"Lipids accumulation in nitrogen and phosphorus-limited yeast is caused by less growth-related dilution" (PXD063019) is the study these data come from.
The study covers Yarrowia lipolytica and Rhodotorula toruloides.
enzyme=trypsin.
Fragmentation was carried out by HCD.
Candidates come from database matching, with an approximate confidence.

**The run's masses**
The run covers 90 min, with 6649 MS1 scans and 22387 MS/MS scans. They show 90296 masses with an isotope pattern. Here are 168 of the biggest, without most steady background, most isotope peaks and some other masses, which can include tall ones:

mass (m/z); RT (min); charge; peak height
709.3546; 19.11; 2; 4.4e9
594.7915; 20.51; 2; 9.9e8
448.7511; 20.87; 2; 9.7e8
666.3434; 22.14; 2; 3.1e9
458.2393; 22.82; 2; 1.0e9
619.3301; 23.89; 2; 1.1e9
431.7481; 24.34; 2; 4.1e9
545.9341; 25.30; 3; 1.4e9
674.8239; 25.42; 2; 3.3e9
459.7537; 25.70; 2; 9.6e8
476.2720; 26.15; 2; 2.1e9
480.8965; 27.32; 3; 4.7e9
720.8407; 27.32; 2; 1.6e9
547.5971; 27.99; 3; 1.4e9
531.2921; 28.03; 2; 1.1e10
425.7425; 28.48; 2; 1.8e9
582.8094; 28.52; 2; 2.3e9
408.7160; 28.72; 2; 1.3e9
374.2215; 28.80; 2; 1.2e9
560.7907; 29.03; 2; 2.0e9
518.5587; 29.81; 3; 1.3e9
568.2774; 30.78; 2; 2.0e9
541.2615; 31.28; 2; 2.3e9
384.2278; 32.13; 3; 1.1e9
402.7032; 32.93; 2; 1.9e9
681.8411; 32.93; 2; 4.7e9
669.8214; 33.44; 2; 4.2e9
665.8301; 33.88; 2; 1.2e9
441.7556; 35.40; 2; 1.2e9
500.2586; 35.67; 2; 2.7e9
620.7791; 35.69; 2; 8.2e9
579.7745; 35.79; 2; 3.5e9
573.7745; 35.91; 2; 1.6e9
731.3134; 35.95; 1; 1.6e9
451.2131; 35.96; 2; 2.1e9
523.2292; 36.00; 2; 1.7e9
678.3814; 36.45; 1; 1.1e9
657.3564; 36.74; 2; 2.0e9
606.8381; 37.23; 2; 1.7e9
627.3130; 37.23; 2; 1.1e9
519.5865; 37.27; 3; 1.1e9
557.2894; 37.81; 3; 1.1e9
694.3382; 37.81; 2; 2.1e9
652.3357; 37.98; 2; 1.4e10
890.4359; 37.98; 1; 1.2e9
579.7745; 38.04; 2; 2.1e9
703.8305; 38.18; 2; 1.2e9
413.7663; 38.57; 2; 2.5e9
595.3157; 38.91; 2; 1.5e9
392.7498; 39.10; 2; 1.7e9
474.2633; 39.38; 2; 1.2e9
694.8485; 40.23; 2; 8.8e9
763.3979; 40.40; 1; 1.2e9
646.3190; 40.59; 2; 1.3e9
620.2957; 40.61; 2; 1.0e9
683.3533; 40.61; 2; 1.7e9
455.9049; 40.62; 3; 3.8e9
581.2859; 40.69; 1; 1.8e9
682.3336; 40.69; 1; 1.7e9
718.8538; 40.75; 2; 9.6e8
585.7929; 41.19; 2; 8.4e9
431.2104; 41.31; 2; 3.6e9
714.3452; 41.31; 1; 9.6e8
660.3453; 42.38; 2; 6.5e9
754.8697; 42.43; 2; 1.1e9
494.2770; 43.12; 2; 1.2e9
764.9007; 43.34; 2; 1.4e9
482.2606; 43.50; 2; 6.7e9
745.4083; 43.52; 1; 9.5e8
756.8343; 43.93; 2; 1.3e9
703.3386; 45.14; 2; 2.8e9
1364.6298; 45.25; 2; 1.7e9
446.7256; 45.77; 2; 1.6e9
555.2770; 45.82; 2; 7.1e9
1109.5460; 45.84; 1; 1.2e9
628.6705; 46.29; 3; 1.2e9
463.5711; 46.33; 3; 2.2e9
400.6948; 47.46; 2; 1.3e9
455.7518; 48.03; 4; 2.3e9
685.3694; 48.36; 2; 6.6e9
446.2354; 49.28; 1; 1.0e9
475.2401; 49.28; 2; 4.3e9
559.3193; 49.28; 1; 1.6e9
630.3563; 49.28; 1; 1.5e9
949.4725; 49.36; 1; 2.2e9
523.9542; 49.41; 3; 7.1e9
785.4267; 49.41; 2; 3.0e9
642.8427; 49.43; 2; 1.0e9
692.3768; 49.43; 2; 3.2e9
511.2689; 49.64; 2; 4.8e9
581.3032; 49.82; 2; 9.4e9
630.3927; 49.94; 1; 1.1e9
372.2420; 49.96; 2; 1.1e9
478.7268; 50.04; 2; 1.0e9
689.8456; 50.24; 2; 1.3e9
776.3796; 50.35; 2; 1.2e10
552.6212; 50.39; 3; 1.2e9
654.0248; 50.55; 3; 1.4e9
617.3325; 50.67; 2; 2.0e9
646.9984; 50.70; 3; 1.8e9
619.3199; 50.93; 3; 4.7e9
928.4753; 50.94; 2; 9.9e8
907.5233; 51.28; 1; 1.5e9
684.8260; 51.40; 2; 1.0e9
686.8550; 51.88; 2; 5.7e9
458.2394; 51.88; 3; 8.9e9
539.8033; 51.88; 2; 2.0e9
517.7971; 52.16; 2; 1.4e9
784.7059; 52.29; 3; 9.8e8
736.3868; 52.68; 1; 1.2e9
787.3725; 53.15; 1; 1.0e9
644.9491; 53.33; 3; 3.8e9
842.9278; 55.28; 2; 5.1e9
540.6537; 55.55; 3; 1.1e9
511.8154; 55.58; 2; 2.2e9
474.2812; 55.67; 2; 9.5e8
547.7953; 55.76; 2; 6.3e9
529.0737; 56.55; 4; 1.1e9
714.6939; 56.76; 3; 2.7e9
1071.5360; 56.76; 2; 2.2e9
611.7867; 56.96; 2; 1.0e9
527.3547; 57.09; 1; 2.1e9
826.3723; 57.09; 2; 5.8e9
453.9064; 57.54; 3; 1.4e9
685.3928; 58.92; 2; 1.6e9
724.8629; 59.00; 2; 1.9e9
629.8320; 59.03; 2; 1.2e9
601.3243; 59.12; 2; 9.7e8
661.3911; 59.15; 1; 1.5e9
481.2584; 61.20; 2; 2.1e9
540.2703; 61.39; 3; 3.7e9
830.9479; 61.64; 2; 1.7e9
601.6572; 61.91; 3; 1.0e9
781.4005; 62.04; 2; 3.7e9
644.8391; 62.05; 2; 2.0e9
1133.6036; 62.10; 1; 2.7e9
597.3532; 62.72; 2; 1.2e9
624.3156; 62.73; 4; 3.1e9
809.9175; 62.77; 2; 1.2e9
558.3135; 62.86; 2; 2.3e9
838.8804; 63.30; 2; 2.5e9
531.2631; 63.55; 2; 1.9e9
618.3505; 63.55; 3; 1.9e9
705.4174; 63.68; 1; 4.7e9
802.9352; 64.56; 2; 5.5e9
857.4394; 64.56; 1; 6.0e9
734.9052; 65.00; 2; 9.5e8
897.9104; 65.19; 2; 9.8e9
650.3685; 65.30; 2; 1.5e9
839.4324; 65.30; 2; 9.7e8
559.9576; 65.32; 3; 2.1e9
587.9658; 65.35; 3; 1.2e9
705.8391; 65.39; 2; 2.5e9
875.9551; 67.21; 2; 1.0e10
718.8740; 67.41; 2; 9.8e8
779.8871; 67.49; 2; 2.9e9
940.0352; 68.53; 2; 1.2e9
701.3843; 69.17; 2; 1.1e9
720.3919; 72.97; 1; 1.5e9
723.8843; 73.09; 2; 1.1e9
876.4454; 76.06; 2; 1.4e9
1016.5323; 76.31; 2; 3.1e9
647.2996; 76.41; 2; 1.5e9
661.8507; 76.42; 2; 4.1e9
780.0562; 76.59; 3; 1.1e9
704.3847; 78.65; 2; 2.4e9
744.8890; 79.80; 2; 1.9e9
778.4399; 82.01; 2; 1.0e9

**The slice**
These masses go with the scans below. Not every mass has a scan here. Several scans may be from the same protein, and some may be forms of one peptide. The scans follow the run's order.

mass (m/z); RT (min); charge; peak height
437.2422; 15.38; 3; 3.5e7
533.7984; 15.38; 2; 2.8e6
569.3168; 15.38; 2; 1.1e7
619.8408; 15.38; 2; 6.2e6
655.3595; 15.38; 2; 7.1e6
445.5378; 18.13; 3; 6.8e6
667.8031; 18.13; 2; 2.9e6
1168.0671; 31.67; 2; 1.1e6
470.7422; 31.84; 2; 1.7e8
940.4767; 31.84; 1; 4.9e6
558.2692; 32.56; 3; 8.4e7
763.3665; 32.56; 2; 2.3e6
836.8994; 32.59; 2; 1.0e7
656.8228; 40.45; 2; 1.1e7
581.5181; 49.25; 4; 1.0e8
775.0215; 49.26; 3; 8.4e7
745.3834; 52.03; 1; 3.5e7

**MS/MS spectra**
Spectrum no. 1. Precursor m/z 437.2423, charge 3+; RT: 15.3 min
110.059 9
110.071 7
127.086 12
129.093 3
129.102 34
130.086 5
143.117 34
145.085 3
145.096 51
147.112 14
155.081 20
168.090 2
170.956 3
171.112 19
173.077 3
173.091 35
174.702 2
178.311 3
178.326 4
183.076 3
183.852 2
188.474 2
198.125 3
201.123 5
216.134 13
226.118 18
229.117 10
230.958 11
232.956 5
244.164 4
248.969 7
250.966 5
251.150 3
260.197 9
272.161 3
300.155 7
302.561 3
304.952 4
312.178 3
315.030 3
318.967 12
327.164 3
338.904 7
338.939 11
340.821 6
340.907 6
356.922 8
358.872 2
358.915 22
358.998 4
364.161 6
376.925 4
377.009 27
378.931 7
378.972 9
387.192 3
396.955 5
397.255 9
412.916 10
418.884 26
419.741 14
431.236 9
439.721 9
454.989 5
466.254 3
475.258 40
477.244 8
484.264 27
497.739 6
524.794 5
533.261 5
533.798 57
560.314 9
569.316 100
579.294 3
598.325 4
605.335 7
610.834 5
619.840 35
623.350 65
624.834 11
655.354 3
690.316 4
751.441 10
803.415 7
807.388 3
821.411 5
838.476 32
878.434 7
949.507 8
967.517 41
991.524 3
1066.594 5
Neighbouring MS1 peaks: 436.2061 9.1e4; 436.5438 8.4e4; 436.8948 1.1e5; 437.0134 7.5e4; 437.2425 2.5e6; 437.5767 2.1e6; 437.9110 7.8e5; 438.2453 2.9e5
Fragment ions:
147.112	y1 +K
260.197	y2 +L
397.255	y3 +H
623.350	y5 +PE
312.178	y5²⁺
751.441	y6 +K
838.476	y7 +S
419.741	y7²⁺
967.517	y8 +E
484.264	y8²⁺
1066.594	y9 +V
533.798	y9²⁺
569.316	y10²⁺ +A
619.840	y11²⁺ +T
173.091	b2 +AT
129.102	y1-H2O
130.086	y1-NH3
605.335	y5-H2O
949.507	y8-H2O
475.258	y8-H2O²⁺
524.794	y9-H2O²⁺
560.314	y10-H2O²⁺
610.834	y11-H2O²⁺
155.081	b2-H2O
226.118	b3-H2O
145.096	a2
216.134	a3
431.236	p-H2O³⁺
655.354	p²⁺
143.117	internal AV-CO
171.112	internal AV
201.123	internal VE-CO
229.117	internal VE
251.150	internal HL
272.161	internal TAV
300.155	internal AVE
364.161	internal PEH
477.244	internal PEHL
110.071	Imm-H
Putative peptide: ATAVESKPEHLK (prob. 50%) or ATAVESKPEHIK (prob. 50%)
These differ only by I and L, which have the same mass.
Protein: Succinate dehydrogenase [ubiquinone] iron-sulfur subunit, mitochondrial (RHTO0S_06e01596g, A0A061B326)

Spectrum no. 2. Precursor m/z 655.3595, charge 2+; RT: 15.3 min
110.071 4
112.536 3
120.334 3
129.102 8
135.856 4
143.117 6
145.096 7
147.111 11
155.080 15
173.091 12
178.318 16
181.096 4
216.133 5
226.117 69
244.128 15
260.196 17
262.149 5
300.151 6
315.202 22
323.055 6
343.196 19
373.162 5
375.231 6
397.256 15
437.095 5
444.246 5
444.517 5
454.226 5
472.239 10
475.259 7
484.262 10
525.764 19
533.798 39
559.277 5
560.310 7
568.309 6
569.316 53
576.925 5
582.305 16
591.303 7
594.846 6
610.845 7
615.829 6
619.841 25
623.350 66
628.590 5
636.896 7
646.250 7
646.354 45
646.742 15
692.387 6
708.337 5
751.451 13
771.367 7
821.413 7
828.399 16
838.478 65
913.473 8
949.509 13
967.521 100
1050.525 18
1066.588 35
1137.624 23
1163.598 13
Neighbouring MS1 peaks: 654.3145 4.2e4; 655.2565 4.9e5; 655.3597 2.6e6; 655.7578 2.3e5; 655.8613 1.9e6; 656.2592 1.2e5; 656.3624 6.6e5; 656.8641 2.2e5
Fragment ions:
147.111	y1 +K
260.196	y2 +L
397.256	y3 +H
623.350	y5 +PE
751.451	y6 +K
838.478	y7 +S
967.521	y8 +E
484.262	y8²⁺
1066.588	y9 +V
533.798	y9²⁺
1137.624	y10 +A
569.316	y10²⁺
619.841	y11²⁺ +T
173.091	b2 +AT
244.128	b3 +A
343.196	b4 +V
472.239	b5 +E
559.277	b6 +S
1050.525	b10
525.764	b10²⁺
1163.598	b11 +L
582.305	b11²⁺
129.102	y1-H2O
949.509	y8-H2O
475.259	y8-H2O²⁺
560.310	y10-H2O²⁺
155.080	b2-H2O
226.117	b3-H2O
454.226	b5-H2O
145.096	a2
216.133	a3
315.202	a4
444.246	a5
646.354	p-H2O²⁺
110.071	Imm-H
Putative peptide: ATAVESKPEHLK (prob. 50%) or ATAVESKPEHIK (prob. 50%)
These differ only by I and L, which have the same mass.
Protein: Succinate dehydrogenase [ubiquinone] iron-sulfur subunit, mitochondrial (RHTO0S_06e01596g, A0A061B326)

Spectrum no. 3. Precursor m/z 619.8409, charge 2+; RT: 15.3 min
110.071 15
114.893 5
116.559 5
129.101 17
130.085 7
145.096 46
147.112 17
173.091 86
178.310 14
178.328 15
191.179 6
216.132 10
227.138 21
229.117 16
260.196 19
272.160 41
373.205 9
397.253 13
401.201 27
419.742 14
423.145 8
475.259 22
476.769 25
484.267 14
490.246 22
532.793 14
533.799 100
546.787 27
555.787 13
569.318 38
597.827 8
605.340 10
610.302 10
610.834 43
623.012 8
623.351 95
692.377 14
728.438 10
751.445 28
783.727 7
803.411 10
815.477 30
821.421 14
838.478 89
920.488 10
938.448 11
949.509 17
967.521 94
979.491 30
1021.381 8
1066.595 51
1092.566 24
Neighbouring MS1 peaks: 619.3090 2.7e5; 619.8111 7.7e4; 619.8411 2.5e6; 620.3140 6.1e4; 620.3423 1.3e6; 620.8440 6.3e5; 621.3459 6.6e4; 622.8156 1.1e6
Fragment ions:
147.112	y1 +K
260.196	y2 +L
397.253	y3 +H
623.351	y5 +PE
751.445	y6 +K
838.478	y7 +S
419.742	y7²⁺
967.521	y8 +E
484.267	y8²⁺
1066.595	y9 +V
533.799	y9²⁺
569.318	y10²⁺ +A
173.091	b2 +TA
272.160	b3 +V
401.201	b4 +E
979.491	b9
490.246	b9²⁺
1092.566	b10 +L
546.787	b10²⁺
129.101	y1-H2O
130.085	y1-NH3
605.340	y5-H2O
949.509	y8-H2O
475.259	y8-H2O²⁺
145.096	a2
373.205	a4
610.834	p-H2O²⁺
216.132	internal SK
229.117	internal VE
110.071	Imm-H
Putative peptide: TAVESKPEHLK (prob. 50%) or TAVESKPEHIK (prob. 50%)
These differ only by I and L, which have the same mass.
Protein: Succinate dehydrogenase [ubiquinone] iron-sulfur subunit, mitochondrial (RHTO0S_06e01596g, A0A061B326)

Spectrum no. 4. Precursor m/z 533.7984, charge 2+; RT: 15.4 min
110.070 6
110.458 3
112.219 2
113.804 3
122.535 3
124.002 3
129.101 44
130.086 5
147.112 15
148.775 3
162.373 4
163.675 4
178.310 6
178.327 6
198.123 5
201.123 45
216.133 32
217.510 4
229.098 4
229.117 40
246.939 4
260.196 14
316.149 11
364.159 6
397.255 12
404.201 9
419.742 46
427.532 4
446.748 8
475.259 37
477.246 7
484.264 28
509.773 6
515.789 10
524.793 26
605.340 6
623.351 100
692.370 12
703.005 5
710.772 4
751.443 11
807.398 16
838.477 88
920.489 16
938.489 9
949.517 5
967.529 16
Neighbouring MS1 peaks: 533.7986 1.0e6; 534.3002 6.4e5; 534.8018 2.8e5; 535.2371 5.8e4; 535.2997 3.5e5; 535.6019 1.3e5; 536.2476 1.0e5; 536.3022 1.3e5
Fragment ions:
147.112	y1 +K
260.196	y2 +L
397.255	y3 +H
623.351	y5 +PE
751.443	y6 +K
838.477	y7 +S
419.742	y7²⁺
967.529	y8 +E
484.264	y8²⁺
229.117	b2 +VE
316.149	b3 +S
807.398	b7
404.201	b7²⁺
920.489	b8 +L
129.101	y1-H2O
130.086	y1-NH3
605.340	y5-H2O
949.517	y8-H2O
475.259	y8-H2O²⁺
201.123	a2
524.793	p-H2O²⁺
198.123	internal SK-H2O
216.133	internal SK
364.159	internal PEH
477.246	internal PEHL
110.070	Imm-H
Putative peptide: VESKPEHLK (prob. 50%) or VESKPEHIK (prob. 50%)
These differ only by I and L, which have the same mass.
Protein: Succinate dehydrogenase [ubiquinone] iron-sulfur subunit, mitochondrial (RHTO0S_06e01596g, A0A061B326)

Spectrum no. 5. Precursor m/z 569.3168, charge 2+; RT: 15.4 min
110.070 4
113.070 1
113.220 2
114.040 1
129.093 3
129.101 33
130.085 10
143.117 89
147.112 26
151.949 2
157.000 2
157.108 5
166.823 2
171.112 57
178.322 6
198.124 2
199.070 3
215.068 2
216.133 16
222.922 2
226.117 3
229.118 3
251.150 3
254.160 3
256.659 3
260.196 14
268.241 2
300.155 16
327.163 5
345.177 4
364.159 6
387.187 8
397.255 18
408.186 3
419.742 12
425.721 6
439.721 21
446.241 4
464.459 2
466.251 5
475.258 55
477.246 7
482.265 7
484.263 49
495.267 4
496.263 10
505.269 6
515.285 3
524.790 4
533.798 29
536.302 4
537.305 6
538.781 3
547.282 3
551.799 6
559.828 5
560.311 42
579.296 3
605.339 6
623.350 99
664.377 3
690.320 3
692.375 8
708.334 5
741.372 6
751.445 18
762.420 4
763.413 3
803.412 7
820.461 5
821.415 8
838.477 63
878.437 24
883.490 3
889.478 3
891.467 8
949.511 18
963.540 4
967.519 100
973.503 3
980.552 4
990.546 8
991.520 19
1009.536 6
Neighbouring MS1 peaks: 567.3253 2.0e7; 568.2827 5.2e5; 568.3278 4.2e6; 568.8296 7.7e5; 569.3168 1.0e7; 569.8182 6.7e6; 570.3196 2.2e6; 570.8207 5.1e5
Fragment ions:
147.112	y1 +K
260.196	y2 +L
397.255	y3 +H
623.350	y5 +PE
751.445	y6 +K
838.477	y7 +S
419.742	y7²⁺
967.519	y8 +E
484.263	y8²⁺
533.798	y9²⁺ +V
171.112	b2 +AV
300.155	b3 +E
387.187	b4 +S
515.285	b5 +K
741.372	b7 +PE
878.437	b8 +H
439.721	b8²⁺
991.520	b9 +L
496.263	b9²⁺
129.101	y1-H2O
130.085	y1-NH3
605.339	y5-H2O
820.461	y7-H2O
949.511	y8-H2O
475.258	y8-H2O²⁺
524.790	y9-H2O²⁺
973.503	b9-H2O
143.117	a2
560.311	p-H2O²⁺
198.124	internal SK-H2O
216.133	internal SK
229.118	internal VE
251.150	internal HL
327.163	internal ESK-H2O
345.177	internal ESK
364.159	internal PEH
477.246	internal PEHL
110.070	Imm-H
Putative peptide: AVESKPEHLK (prob. 50%) or AVESKPEHIK (prob. 50%)
These differ only by I and L, which have the same mass.
Protein: Succinate dehydrogenase [ubiquinone] iron-sulfur subunit, mitochondrial (RHTO0S_06e01596g, A0A061B326)

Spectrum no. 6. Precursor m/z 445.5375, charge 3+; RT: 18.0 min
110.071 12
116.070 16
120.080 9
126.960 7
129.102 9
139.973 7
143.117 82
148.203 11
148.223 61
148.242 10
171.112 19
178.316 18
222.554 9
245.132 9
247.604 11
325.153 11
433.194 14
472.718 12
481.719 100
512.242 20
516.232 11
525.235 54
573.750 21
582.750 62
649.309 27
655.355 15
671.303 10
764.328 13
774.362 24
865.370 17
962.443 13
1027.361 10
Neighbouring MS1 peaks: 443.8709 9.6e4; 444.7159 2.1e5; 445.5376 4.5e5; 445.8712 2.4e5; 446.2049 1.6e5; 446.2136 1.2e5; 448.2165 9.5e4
Fragment ions:
512.242	y4
649.309	y5 +H
325.153	y5²⁺
764.328	y6 +D
865.370	y7 +T
433.194	y7²⁺
962.443	y8 +P
481.719	y8²⁺
525.235	y9²⁺ +S
582.750	y10²⁺ +D
171.112	b2 +AV
472.718	y8-H2O²⁺
516.232	y9-H2O²⁺
573.750	y10-H2O²⁺
143.117	a2
110.071	Imm-H
Putative peptide: AVDSPTDHSSYR (prob. 99%)
Protein: Condensin complex subunit 1 (FGENESH: predicted gene_18.102, A0A0K3CST1)

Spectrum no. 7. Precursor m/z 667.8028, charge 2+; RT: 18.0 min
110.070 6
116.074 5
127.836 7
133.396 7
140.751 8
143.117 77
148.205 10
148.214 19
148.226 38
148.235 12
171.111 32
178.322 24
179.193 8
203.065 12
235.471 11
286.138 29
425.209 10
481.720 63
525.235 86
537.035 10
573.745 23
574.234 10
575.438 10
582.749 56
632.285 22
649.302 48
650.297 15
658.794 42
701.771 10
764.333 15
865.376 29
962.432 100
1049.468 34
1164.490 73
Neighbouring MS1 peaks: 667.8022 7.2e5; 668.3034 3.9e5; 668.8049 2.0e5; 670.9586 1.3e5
The same neutral mass as scan 6, in a different charge state and at about the same time. Shared peaks include that scan's b2, y5, y6, y7, y8, y8²⁺, y9²⁺ and y10²⁺.
Fragment ions:
425.209	y3 +SYR
649.302	y5 +HS
764.333	y6 +D
865.376	y7 +T
962.432	y8 +P
481.720	y8²⁺
1049.468	y9 +S
525.235	y9²⁺
1164.490	y10 +D
582.749	y10²⁺
632.285	y11²⁺ +V
171.111	b2 +AV
286.138	b3 +D
573.745	y10-H2O²⁺
574.234	y10-NH3²⁺
143.117	a2
658.794	p-H2O²⁺
203.065	internal DS
110.070	Imm-H
Putative peptide: AVDSPTDHSSYR (prob. 99%)
Protein: Condensin complex subunit 1 (FGENESH: predicted gene_18.102, A0A0K3CST1)

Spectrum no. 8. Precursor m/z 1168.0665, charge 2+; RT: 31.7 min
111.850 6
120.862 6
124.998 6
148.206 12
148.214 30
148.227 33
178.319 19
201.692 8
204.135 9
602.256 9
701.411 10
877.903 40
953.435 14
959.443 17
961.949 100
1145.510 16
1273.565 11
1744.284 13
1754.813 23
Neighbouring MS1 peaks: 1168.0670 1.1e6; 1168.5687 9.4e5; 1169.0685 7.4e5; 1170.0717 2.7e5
Fragment ions:
204.135	y2 +GK
959.443	y9
1145.510	y11 +GQ(+0.98)
1273.565	y12 +Q
1754.813	y16
877.903	y16²⁺
961.949	y18²⁺ +PA
953.435	y18-NH3²⁺
Putative peptide: VALEPAPQQQQGQ(+0.98)GQQQQADGK (prob. 65%) or something else (prob. 35%)
Protein: Protein transporter SEC13 (FGENESH: predicted gene_9.227, A0A0K3CKP6), if the peptide is right

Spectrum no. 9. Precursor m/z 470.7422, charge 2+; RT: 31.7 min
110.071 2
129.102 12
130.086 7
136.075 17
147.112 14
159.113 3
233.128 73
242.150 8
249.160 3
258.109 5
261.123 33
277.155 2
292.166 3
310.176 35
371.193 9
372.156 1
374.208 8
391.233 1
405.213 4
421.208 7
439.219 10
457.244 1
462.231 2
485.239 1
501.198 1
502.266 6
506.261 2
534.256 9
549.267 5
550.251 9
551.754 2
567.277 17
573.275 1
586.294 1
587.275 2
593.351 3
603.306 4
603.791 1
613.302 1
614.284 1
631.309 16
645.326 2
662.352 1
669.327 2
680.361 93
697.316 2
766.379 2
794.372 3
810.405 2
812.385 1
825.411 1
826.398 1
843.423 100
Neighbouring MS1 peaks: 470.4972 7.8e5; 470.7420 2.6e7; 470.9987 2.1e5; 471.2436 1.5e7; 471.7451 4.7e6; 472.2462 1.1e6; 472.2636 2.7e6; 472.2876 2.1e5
Fragment ions:
147.112	y1 +K
310.176	y2 +Y
439.219	y3 +E
567.277	y4 +Q
680.361	y5 +L
843.423	y6 +Y
261.123	b2 +PY
374.208	b3 +L
502.266	b4 +Q
631.309	b5 +E
794.372	b6 +Y
129.102	y1-H2O
130.086	y1-NH3
292.166	y2-H2O
421.208	y3-H2O
549.267	y4-H2O
550.251	y4-NH3
662.352	y5-H2O
825.411	y6-H2O
826.398	y6-NH3
485.239	b4-NH3
613.302	b5-H2O
614.284	b5-NH3
233.128	a2
766.379	a6
462.231	p-NH3²⁺
242.150	internal LQ
249.160	internal YL-CO
258.109	internal QE
277.155	internal YL
371.193	internal LQE
405.213	internal YLQ
534.256	internal YLQE
136.075	Imm-Y
Putative peptide: PYLQEYK (prob. 99%)
Protein: Succinate dehydrogenase [ubiquinone] iron-sulfur subunit, mitochondrial (RHTO0S_06e01596g, A0A061B326)

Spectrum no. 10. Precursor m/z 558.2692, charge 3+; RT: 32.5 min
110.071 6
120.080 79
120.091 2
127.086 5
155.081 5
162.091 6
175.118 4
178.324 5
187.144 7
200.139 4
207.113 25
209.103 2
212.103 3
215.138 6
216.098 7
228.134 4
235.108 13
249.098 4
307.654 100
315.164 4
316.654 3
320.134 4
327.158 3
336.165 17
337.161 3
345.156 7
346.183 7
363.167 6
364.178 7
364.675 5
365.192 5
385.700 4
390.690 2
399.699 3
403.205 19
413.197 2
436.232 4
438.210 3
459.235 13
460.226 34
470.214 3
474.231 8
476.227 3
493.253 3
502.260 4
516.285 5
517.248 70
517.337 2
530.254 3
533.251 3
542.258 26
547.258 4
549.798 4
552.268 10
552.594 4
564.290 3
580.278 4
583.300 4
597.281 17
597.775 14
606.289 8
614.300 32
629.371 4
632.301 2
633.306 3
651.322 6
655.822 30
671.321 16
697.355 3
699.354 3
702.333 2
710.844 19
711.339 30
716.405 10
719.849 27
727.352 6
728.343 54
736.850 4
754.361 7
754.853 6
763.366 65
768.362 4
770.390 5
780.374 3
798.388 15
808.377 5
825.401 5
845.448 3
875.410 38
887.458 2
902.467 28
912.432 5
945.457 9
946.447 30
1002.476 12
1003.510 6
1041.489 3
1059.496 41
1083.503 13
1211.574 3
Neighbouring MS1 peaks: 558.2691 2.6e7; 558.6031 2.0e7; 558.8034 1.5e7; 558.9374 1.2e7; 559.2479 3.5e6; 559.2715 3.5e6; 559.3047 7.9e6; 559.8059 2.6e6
Fragment ions:
175.118	y1 +R
346.183	y4 +GGG
403.205	y5 +G
460.226	y6 +G
517.248	y7 +G
614.300	y8 +P
307.654	y8²⁺
671.321	y9 +G
336.165	y9²⁺
728.343	y10 +G
364.675	y10²⁺
875.410	y11 +F
438.210	y11²⁺
946.447	y12 +A
1083.503	y13 +H
542.258	y13²⁺
1211.574	y14 +Q
606.289	y14²⁺
655.822	y15²⁺ +V
719.849	y16²⁺ +Q
763.366	y17²⁺ +S
235.108	b2 +FS
363.167	b3 +Q
727.352	b6 +VQH
364.178	b6²⁺
798.388	b7 +A
399.699	b7²⁺
945.457	b8 +F
1002.476	b9 +G
1059.496	b10 +G
530.254	b10²⁺
597.775	y14-NH3²⁺
711.339	y16-NH3²⁺
754.361	y17-H2O²⁺
754.853	y17-NH3²⁺
345.156	b3-H2O
780.374	b7-H2O
390.690	b7-H2O²⁺
1041.489	b10-H2O
207.113	a2
699.354	a6
770.390	a7
552.268	p-H2O³⁺
552.594	p-NH3³⁺
127.086	internal GP-CO
155.081	internal GP
200.139	internal QV-CO
209.103	internal HA
212.103	internal GGP
216.098	internal SQ
228.134	internal QV
315.164	internal SQV
337.161	internal QHA
365.192	internal VQH
436.232	internal VQHA
493.253	internal QVQH
110.071	Imm-H
120.080	Imm-F
Putative peptide: FSQVQHAFGGPGGGGGGR (prob. 99%)
Protein: BY PROTMAP: gi|472585001|gb|EMS22576.1| Heterokaryon incompatibility Het-C family protein [Rhodosporidium toruloides NP11] gi|647400862|emb|CDR46688.1| RHTO0S13e00210g1_1 [Rhodosporidium toruloides] (FGENESH: predicted gene_3.270, A0A0K3CAQ1)

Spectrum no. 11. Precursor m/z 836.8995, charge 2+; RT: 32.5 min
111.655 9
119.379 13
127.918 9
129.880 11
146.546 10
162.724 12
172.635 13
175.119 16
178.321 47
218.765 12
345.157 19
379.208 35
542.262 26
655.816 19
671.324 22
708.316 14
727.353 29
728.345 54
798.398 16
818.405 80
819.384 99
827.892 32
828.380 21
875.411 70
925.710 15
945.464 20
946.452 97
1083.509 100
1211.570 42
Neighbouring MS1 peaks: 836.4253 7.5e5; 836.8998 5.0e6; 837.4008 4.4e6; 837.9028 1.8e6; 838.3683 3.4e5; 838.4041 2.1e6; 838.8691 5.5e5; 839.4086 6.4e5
Same neutral mass as scan 10, at another charge and at about the same time. Shared peaks include that scan's y9, y10, y11, y12, y13, y13²⁺, y14 and y15²⁺.
Fragment ions:
175.119	y1 +R
671.324	y9
728.345	y10 +G
875.411	y11 +F
946.452	y12 +A
1083.509	y13 +H
542.262	y13²⁺
1211.570	y14 +Q
655.816	y15²⁺ +V
727.353	b6
798.398	b7 +A
945.464	b8 +F
345.157	b3-H2O
827.892	p-H2O²⁺
828.380	p-NH3²⁺
Putative peptide: FSQVQHAFGGPGGGGGGR (prob. 90%)
Protein: BY PROTMAP: gi|472585001|gb|EMS22576.1| Heterokaryon incompatibility Het-C family protein [Rhodosporidium toruloides NP11] gi|647400862|emb|CDR46688.1| RHTO0S13e00210g1_1 [Rhodosporidium toruloides] (FGENESH: predicted gene_3.270, A0A0K3CAQ1)

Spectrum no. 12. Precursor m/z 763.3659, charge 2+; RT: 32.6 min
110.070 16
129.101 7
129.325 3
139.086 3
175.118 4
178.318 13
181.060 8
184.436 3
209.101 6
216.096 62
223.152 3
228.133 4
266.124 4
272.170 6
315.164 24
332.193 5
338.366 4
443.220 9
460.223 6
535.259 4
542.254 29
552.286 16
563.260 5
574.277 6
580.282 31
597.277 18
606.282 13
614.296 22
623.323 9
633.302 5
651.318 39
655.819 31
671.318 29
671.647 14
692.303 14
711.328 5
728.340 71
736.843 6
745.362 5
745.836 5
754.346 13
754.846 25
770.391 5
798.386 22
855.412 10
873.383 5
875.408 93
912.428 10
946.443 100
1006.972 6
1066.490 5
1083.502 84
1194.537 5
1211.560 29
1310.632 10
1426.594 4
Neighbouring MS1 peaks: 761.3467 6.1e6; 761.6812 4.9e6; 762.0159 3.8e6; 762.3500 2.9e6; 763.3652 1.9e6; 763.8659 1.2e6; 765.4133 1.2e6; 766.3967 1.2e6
Against scan 11, this peptide measures about 147.07 Da lighter. Shared peaks include scan 11's y9, y10, y11, y12, y13, y13²⁺, y14 and y15²⁺. Shifted by that mass: scan 11's b6 to 580.282 (b5 here), b7 to 651.318 (b6 here), b8 to 798.386 (b7 here).
Fragment ions:
175.118	y1 +R
460.223	y6
614.296	y8 +PG
671.318	y9 +G
728.340	y10 +G
875.408	y11 +F
946.443	y12 +A
1083.502	y13 +H
542.254	y13²⁺
1211.560	y14 +Q
606.282	y14²⁺
1310.632	y15 +V
655.819	y15²⁺
216.096	b2 +SQ
315.164	b3 +V
443.220	b4 +Q
580.282	b5 +H
651.318	b6 +A
798.386	b7 +F
855.412	b8 +G
912.428	b9 +G
1194.537	y14-NH3
711.328	y16-NH3²⁺
633.302	b6-H2O
552.286	a5
623.323	a6
770.391	a7
754.846	p-NH3²⁺
209.101	internal HA
228.133	internal QV
266.124	internal QH
110.070	Imm-H
Putative peptide: SQVQHAFGGPGGGGGGR (prob. 99%)
Protein: BY PROTMAP: gi|472585001|gb|EMS22576.1| Heterokaryon incompatibility Het-C family protein [Rhodosporidium toruloides NP11] gi|647400862|emb|CDR46688.1| RHTO0S13e00210g1_1 [Rhodosporidium toruloides] (FGENESH: predicted gene_3.270, A0A0K3CAQ1)

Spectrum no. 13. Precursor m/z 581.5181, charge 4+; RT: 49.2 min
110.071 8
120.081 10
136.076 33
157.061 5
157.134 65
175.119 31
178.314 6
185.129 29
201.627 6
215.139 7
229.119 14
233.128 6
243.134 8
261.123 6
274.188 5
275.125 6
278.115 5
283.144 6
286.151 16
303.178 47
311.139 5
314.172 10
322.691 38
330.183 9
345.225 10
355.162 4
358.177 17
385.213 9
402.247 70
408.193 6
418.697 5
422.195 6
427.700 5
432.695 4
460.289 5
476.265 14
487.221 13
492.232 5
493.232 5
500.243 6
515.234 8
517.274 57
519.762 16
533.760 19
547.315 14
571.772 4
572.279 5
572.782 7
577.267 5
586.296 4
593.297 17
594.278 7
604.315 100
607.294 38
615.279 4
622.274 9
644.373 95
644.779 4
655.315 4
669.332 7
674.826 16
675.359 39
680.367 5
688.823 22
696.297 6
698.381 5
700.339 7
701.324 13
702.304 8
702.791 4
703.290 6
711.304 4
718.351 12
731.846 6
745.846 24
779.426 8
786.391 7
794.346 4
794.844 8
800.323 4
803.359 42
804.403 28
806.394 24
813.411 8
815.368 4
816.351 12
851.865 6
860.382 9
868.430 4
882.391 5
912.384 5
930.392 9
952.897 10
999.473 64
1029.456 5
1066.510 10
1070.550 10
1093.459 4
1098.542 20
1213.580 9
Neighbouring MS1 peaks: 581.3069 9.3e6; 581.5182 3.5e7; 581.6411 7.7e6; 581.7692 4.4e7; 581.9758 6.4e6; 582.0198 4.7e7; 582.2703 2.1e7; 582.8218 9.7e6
Fragment ions:
175.119	y1 +R
303.178	y2 +Q
402.247	y3 +V
201.627	y3²⁺
517.274	y4 +D
718.351	y6 +NS
185.129	b2 +AL
314.172	b3 +E
385.213	b4 +A
669.332	b6 +FH
806.394	b7 +H
1066.510	b9 +PY
533.760	b9²⁺
1213.580	b10 +F
607.294	b10²⁺
688.823	b11²⁺ +Y
745.846	b12²⁺ +N
803.359	b13²⁺ +D
860.382	b14²⁺ +N
286.151	y2-NH3
500.243	y4-NH3
586.296	y5-H2O
700.339	y6-H2O
701.324	y6-NH3
815.368	y7-H2O
816.351	y7-NH3
930.392	y8-NH3
1093.459	y9-NH3
702.304	y11-NH3²⁺
794.844	b13-NH3²⁺
851.865	b14-NH3²⁺
952.897	b16-NH3²⁺
157.134	a2
577.267	p-NH3⁴⁺
215.139	internal LE-CO
233.128	internal PY-CO
243.134	internal LE
261.123	internal PY
275.125	internal HH
278.115	internal YN
283.144	internal YF-CO
311.139	internal YF
408.193	internal PYF
422.195	internal FHH
493.232	internal AFHH
800.323	internal PYFYND
110.071	Imm-H
120.081	Imm-F
136.076	Imm-Y
Putative peptide: ALEAFHHPYFYNDNSDVQR (prob. 99%)
Protein: BY PROTMAP: gi|472585001|gb|EMS22576.1| Heterokaryon incompatibility Het-C family protein [Rhodosporidium toruloides NP11] gi|647400862|emb|CDR46688.1| RHTO0S13e00210g1_1 [Rhodosporidium toruloides] (FGENESH: predicted gene_3.270, A0A0K3CAQ1)
Probably co-isolated: IRLEADDEGVPSTAIR [z=3] - y4 460.289, y6 644.373, b6 698.381, b7 813.411, b9 999.473, b10 1098.542

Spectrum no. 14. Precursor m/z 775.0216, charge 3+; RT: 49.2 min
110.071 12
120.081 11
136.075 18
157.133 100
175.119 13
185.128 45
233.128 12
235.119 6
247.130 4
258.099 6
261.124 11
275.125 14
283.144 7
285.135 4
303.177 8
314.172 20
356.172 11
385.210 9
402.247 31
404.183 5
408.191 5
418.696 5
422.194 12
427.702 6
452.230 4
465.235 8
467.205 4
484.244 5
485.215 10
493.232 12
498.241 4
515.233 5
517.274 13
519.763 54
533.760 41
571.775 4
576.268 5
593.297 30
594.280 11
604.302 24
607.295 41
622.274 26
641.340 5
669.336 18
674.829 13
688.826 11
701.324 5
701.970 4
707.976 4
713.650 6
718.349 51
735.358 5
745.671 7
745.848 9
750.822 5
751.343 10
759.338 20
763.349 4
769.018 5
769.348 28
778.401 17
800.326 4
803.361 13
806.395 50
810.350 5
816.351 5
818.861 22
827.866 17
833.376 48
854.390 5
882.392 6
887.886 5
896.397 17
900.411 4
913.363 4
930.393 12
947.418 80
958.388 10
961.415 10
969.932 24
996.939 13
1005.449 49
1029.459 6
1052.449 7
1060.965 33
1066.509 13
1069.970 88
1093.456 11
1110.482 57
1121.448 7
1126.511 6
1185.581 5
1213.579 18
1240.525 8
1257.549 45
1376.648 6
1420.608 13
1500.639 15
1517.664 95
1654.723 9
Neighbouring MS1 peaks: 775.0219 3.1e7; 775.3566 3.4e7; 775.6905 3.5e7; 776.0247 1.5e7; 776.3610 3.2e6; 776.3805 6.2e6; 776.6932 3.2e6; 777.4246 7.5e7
The same neutral mass as scan 13, in a different charge state and at about the same time. Recurring here: scan 13's b11²⁺, b12²⁺, b13²⁺, y1, y2, y3, y4 and y6.
Fragment ions:
175.119	y1 +R
303.177	y2 +Q
402.247	y3 +V
517.274	y4 +D
604.302	y5 +S
718.349	y6 +N
833.376	y7 +D
947.418	y8 +N
1110.482	y9 +Y
1257.549	y10 +F
1420.608	y11 +Y
1517.664	y12 +P
759.338	y12²⁺
1654.723	y13 +H
827.866	y13²⁺
896.397	y14²⁺ +H
969.932	y15²⁺ +F
1005.449	y16²⁺ +A
1069.970	y17²⁺ +E
713.650	y17³⁺
1126.511	y18²⁺ +L
751.343	y18³⁺
185.128	b2 +AL
314.172	b3 +E
385.210	b4 +A
669.336	b6 +FH
806.395	b7 +H
452.230	b8²⁺ +P
1066.509	b9 +Y
533.760	b9²⁺
1213.579	b10 +F
607.295	b10²⁺
1376.648	b11 +Y
688.826	b11²⁺
745.848	b12²⁺ +N
803.361	b13²⁺ +D
961.415	b16²⁺ +NSD
701.324	y6-NH3
816.351	y7-NH3
930.393	y8-NH3
1093.456	y9-NH3
1240.525	y10-NH3
1500.639	y12-NH3
750.822	y12-NH3²⁺
818.861	y13-H2O²⁺
887.886	y14-NH3²⁺
996.939	y16-NH3²⁺
1060.965	y17-H2O²⁺
157.133	a2
641.340	a6
778.401	a7
1185.581	a10
769.018	p-H2O³⁺
769.348	p-NH3³⁺
233.128	internal PY-CO
235.119	internal HP
247.130	internal HH-CO
261.124	internal PY
275.125	internal HH
285.135	internal FH
356.172	internal AFH
408.191	internal PYF
422.194	internal FHH
485.215	internal EAFH
493.232	internal AFHH
800.326	internal PYFYND
110.071	Imm-H
120.081	Imm-F
136.075	Imm-Y
Putative peptide: ALEAFHHPYFYNDNSDVQR (prob. 99%)
Protein: BY PROTMAP: gi|472585001|gb|EMS22576.1| Heterokaryon incompatibility Het-C family protein [Rhodosporidium toruloides NP11] gi|647400862|emb|CDR46688.1| RHTO0S13e00210g1_1 [Rhodosporidium toruloides] (FGENESH: predicted gene_3.270, A0A0K3CAQ1)

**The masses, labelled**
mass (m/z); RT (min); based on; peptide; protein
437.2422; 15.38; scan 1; ATAVESKPEHLK (I or L uncertain); Succinate dehydrogenase [ubiquinone] iron-sulfur subunit, mitochondrial (A0A061B326)
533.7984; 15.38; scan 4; VESKPEHLK (I or L uncertain); Succinate dehydrogenase [ubiquinone] iron-sulfur subunit, mitochondrial (A0A061B326)
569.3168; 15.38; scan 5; AVESKPEHLK (I or L uncertain); Succinate dehydrogenase [ubiquinone] iron-sulfur subunit, mitochondrial (A0A061B326)
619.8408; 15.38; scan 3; TAVESKPEHLK (I or L uncertain); Succinate dehydrogenase [ubiquinone] iron-sulfur subunit, mitochondrial (A0A061B326)
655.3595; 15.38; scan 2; ATAVESKPEHLK (I or L uncertain); Succinate dehydrogenase [ubiquinone] iron-sulfur subunit, mitochondrial (A0A061B326)
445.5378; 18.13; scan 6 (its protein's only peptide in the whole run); AVDSPTDHSSYR; Condensin complex subunit 1 (A0A0K3CST1) (rests on one peptide)
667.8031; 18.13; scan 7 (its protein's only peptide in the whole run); AVDSPTDHSSYR; Condensin complex subunit 1 (A0A0K3CST1) (rests on one peptide)
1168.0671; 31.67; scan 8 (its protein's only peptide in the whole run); VALEPAPQQQQGQ(+0.98)GQQQQADGK (uncertain); Protein transporter SEC13 (A0A0K3CKP6), if the peptide is right (rests on one peptide)
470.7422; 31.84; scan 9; PYLQEYK; Succinate dehydrogenase [ubiquinone] iron-sulfur subunit, mitochondrial (A0A061B326)
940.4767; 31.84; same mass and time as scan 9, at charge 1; PYLQEYK; Succinate dehydrogenase [ubiquinone] iron-sulfur subunit, mitochondrial (A0A061B326)
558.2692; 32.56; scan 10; FSQVQHAFGGPGGGGGGR; BY PROTMAP: gi|472585001|gb|EMS22576.1| Heterokaryon incompatibility Het-C family protein [Rhodosporidium toruloides NP11] gi|647400862|emb|CDR46688.1| RHTO0S13e00210g1_1 [Rhodosporidium toruloides] (A0A0K3CAQ1)
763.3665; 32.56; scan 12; SQVQHAFGGPGGGGGGR; BY PROTMAP: gi|472585001|gb|EMS22576.1| Heterokaryon incompatibility Het-C family protein [Rhodosporidium toruloides NP11] gi|647400862|emb|CDR46688.1| RHTO0S13e00210g1_1 [Rhodosporidium toruloides] (A0A0K3CAQ1)
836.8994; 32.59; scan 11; FSQVQHAFGGPGGGGGGR; BY PROTMAP: gi|472585001|gb|EMS22576.1| Heterokaryon incompatibility Het-C family protein [Rhodosporidium toruloides NP11] gi|647400862|emb|CDR46688.1| RHTO0S13e00210g1_1 [Rhodosporidium toruloides] (A0A0K3CAQ1)
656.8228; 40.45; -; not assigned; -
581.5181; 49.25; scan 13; ALEAFHHPYFYNDNSDVQR; BY PROTMAP: gi|472585001|gb|EMS22576.1| Heterokaryon incompatibility Het-C family protein [Rhodosporidium toruloides NP11] gi|647400862|emb|CDR46688.1| RHTO0S13e00210g1_1 [Rhodosporidium toruloides] (A0A0K3CAQ1)
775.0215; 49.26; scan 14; ALEAFHHPYFYNDNSDVQR; BY PROTMAP: gi|472585001|gb|EMS22576.1| Heterokaryon incompatibility Het-C family protein [Rhodosporidium toruloides NP11] gi|647400862|emb|CDR46688.1| RHTO0S13e00210g1_1 [Rhodosporidium toruloides] (A0A0K3CAQ1)
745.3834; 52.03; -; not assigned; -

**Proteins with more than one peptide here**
- Scans 1, 2, 3, 4, 5 and 9: 5 peptides of Succinate dehydrogenase [ubiquinone] iron-sulfur subunit, mitochondrial (RHTO0S_06e01596g, A0A061B326). These scans cover residues 21-32 and 48-54 of its 262 residues.
- Scans 10, 11, 12, 13 and 14: 3 peptides of BY PROTMAP: gi|472585001|gb|EMS22576.1| Heterokaryon incompatibility Het-C family protein [Rhodosporidium toruloides NP11] gi|647400862|emb|CDR46688.1| RHTO0S13e00210g1_1 [Rhodosporidium toruloides] (FGENESH: predicted gene_3.270, A0A0K3CAQ1). These scans cover residues 513-531 and 618-635 of its 796 residues.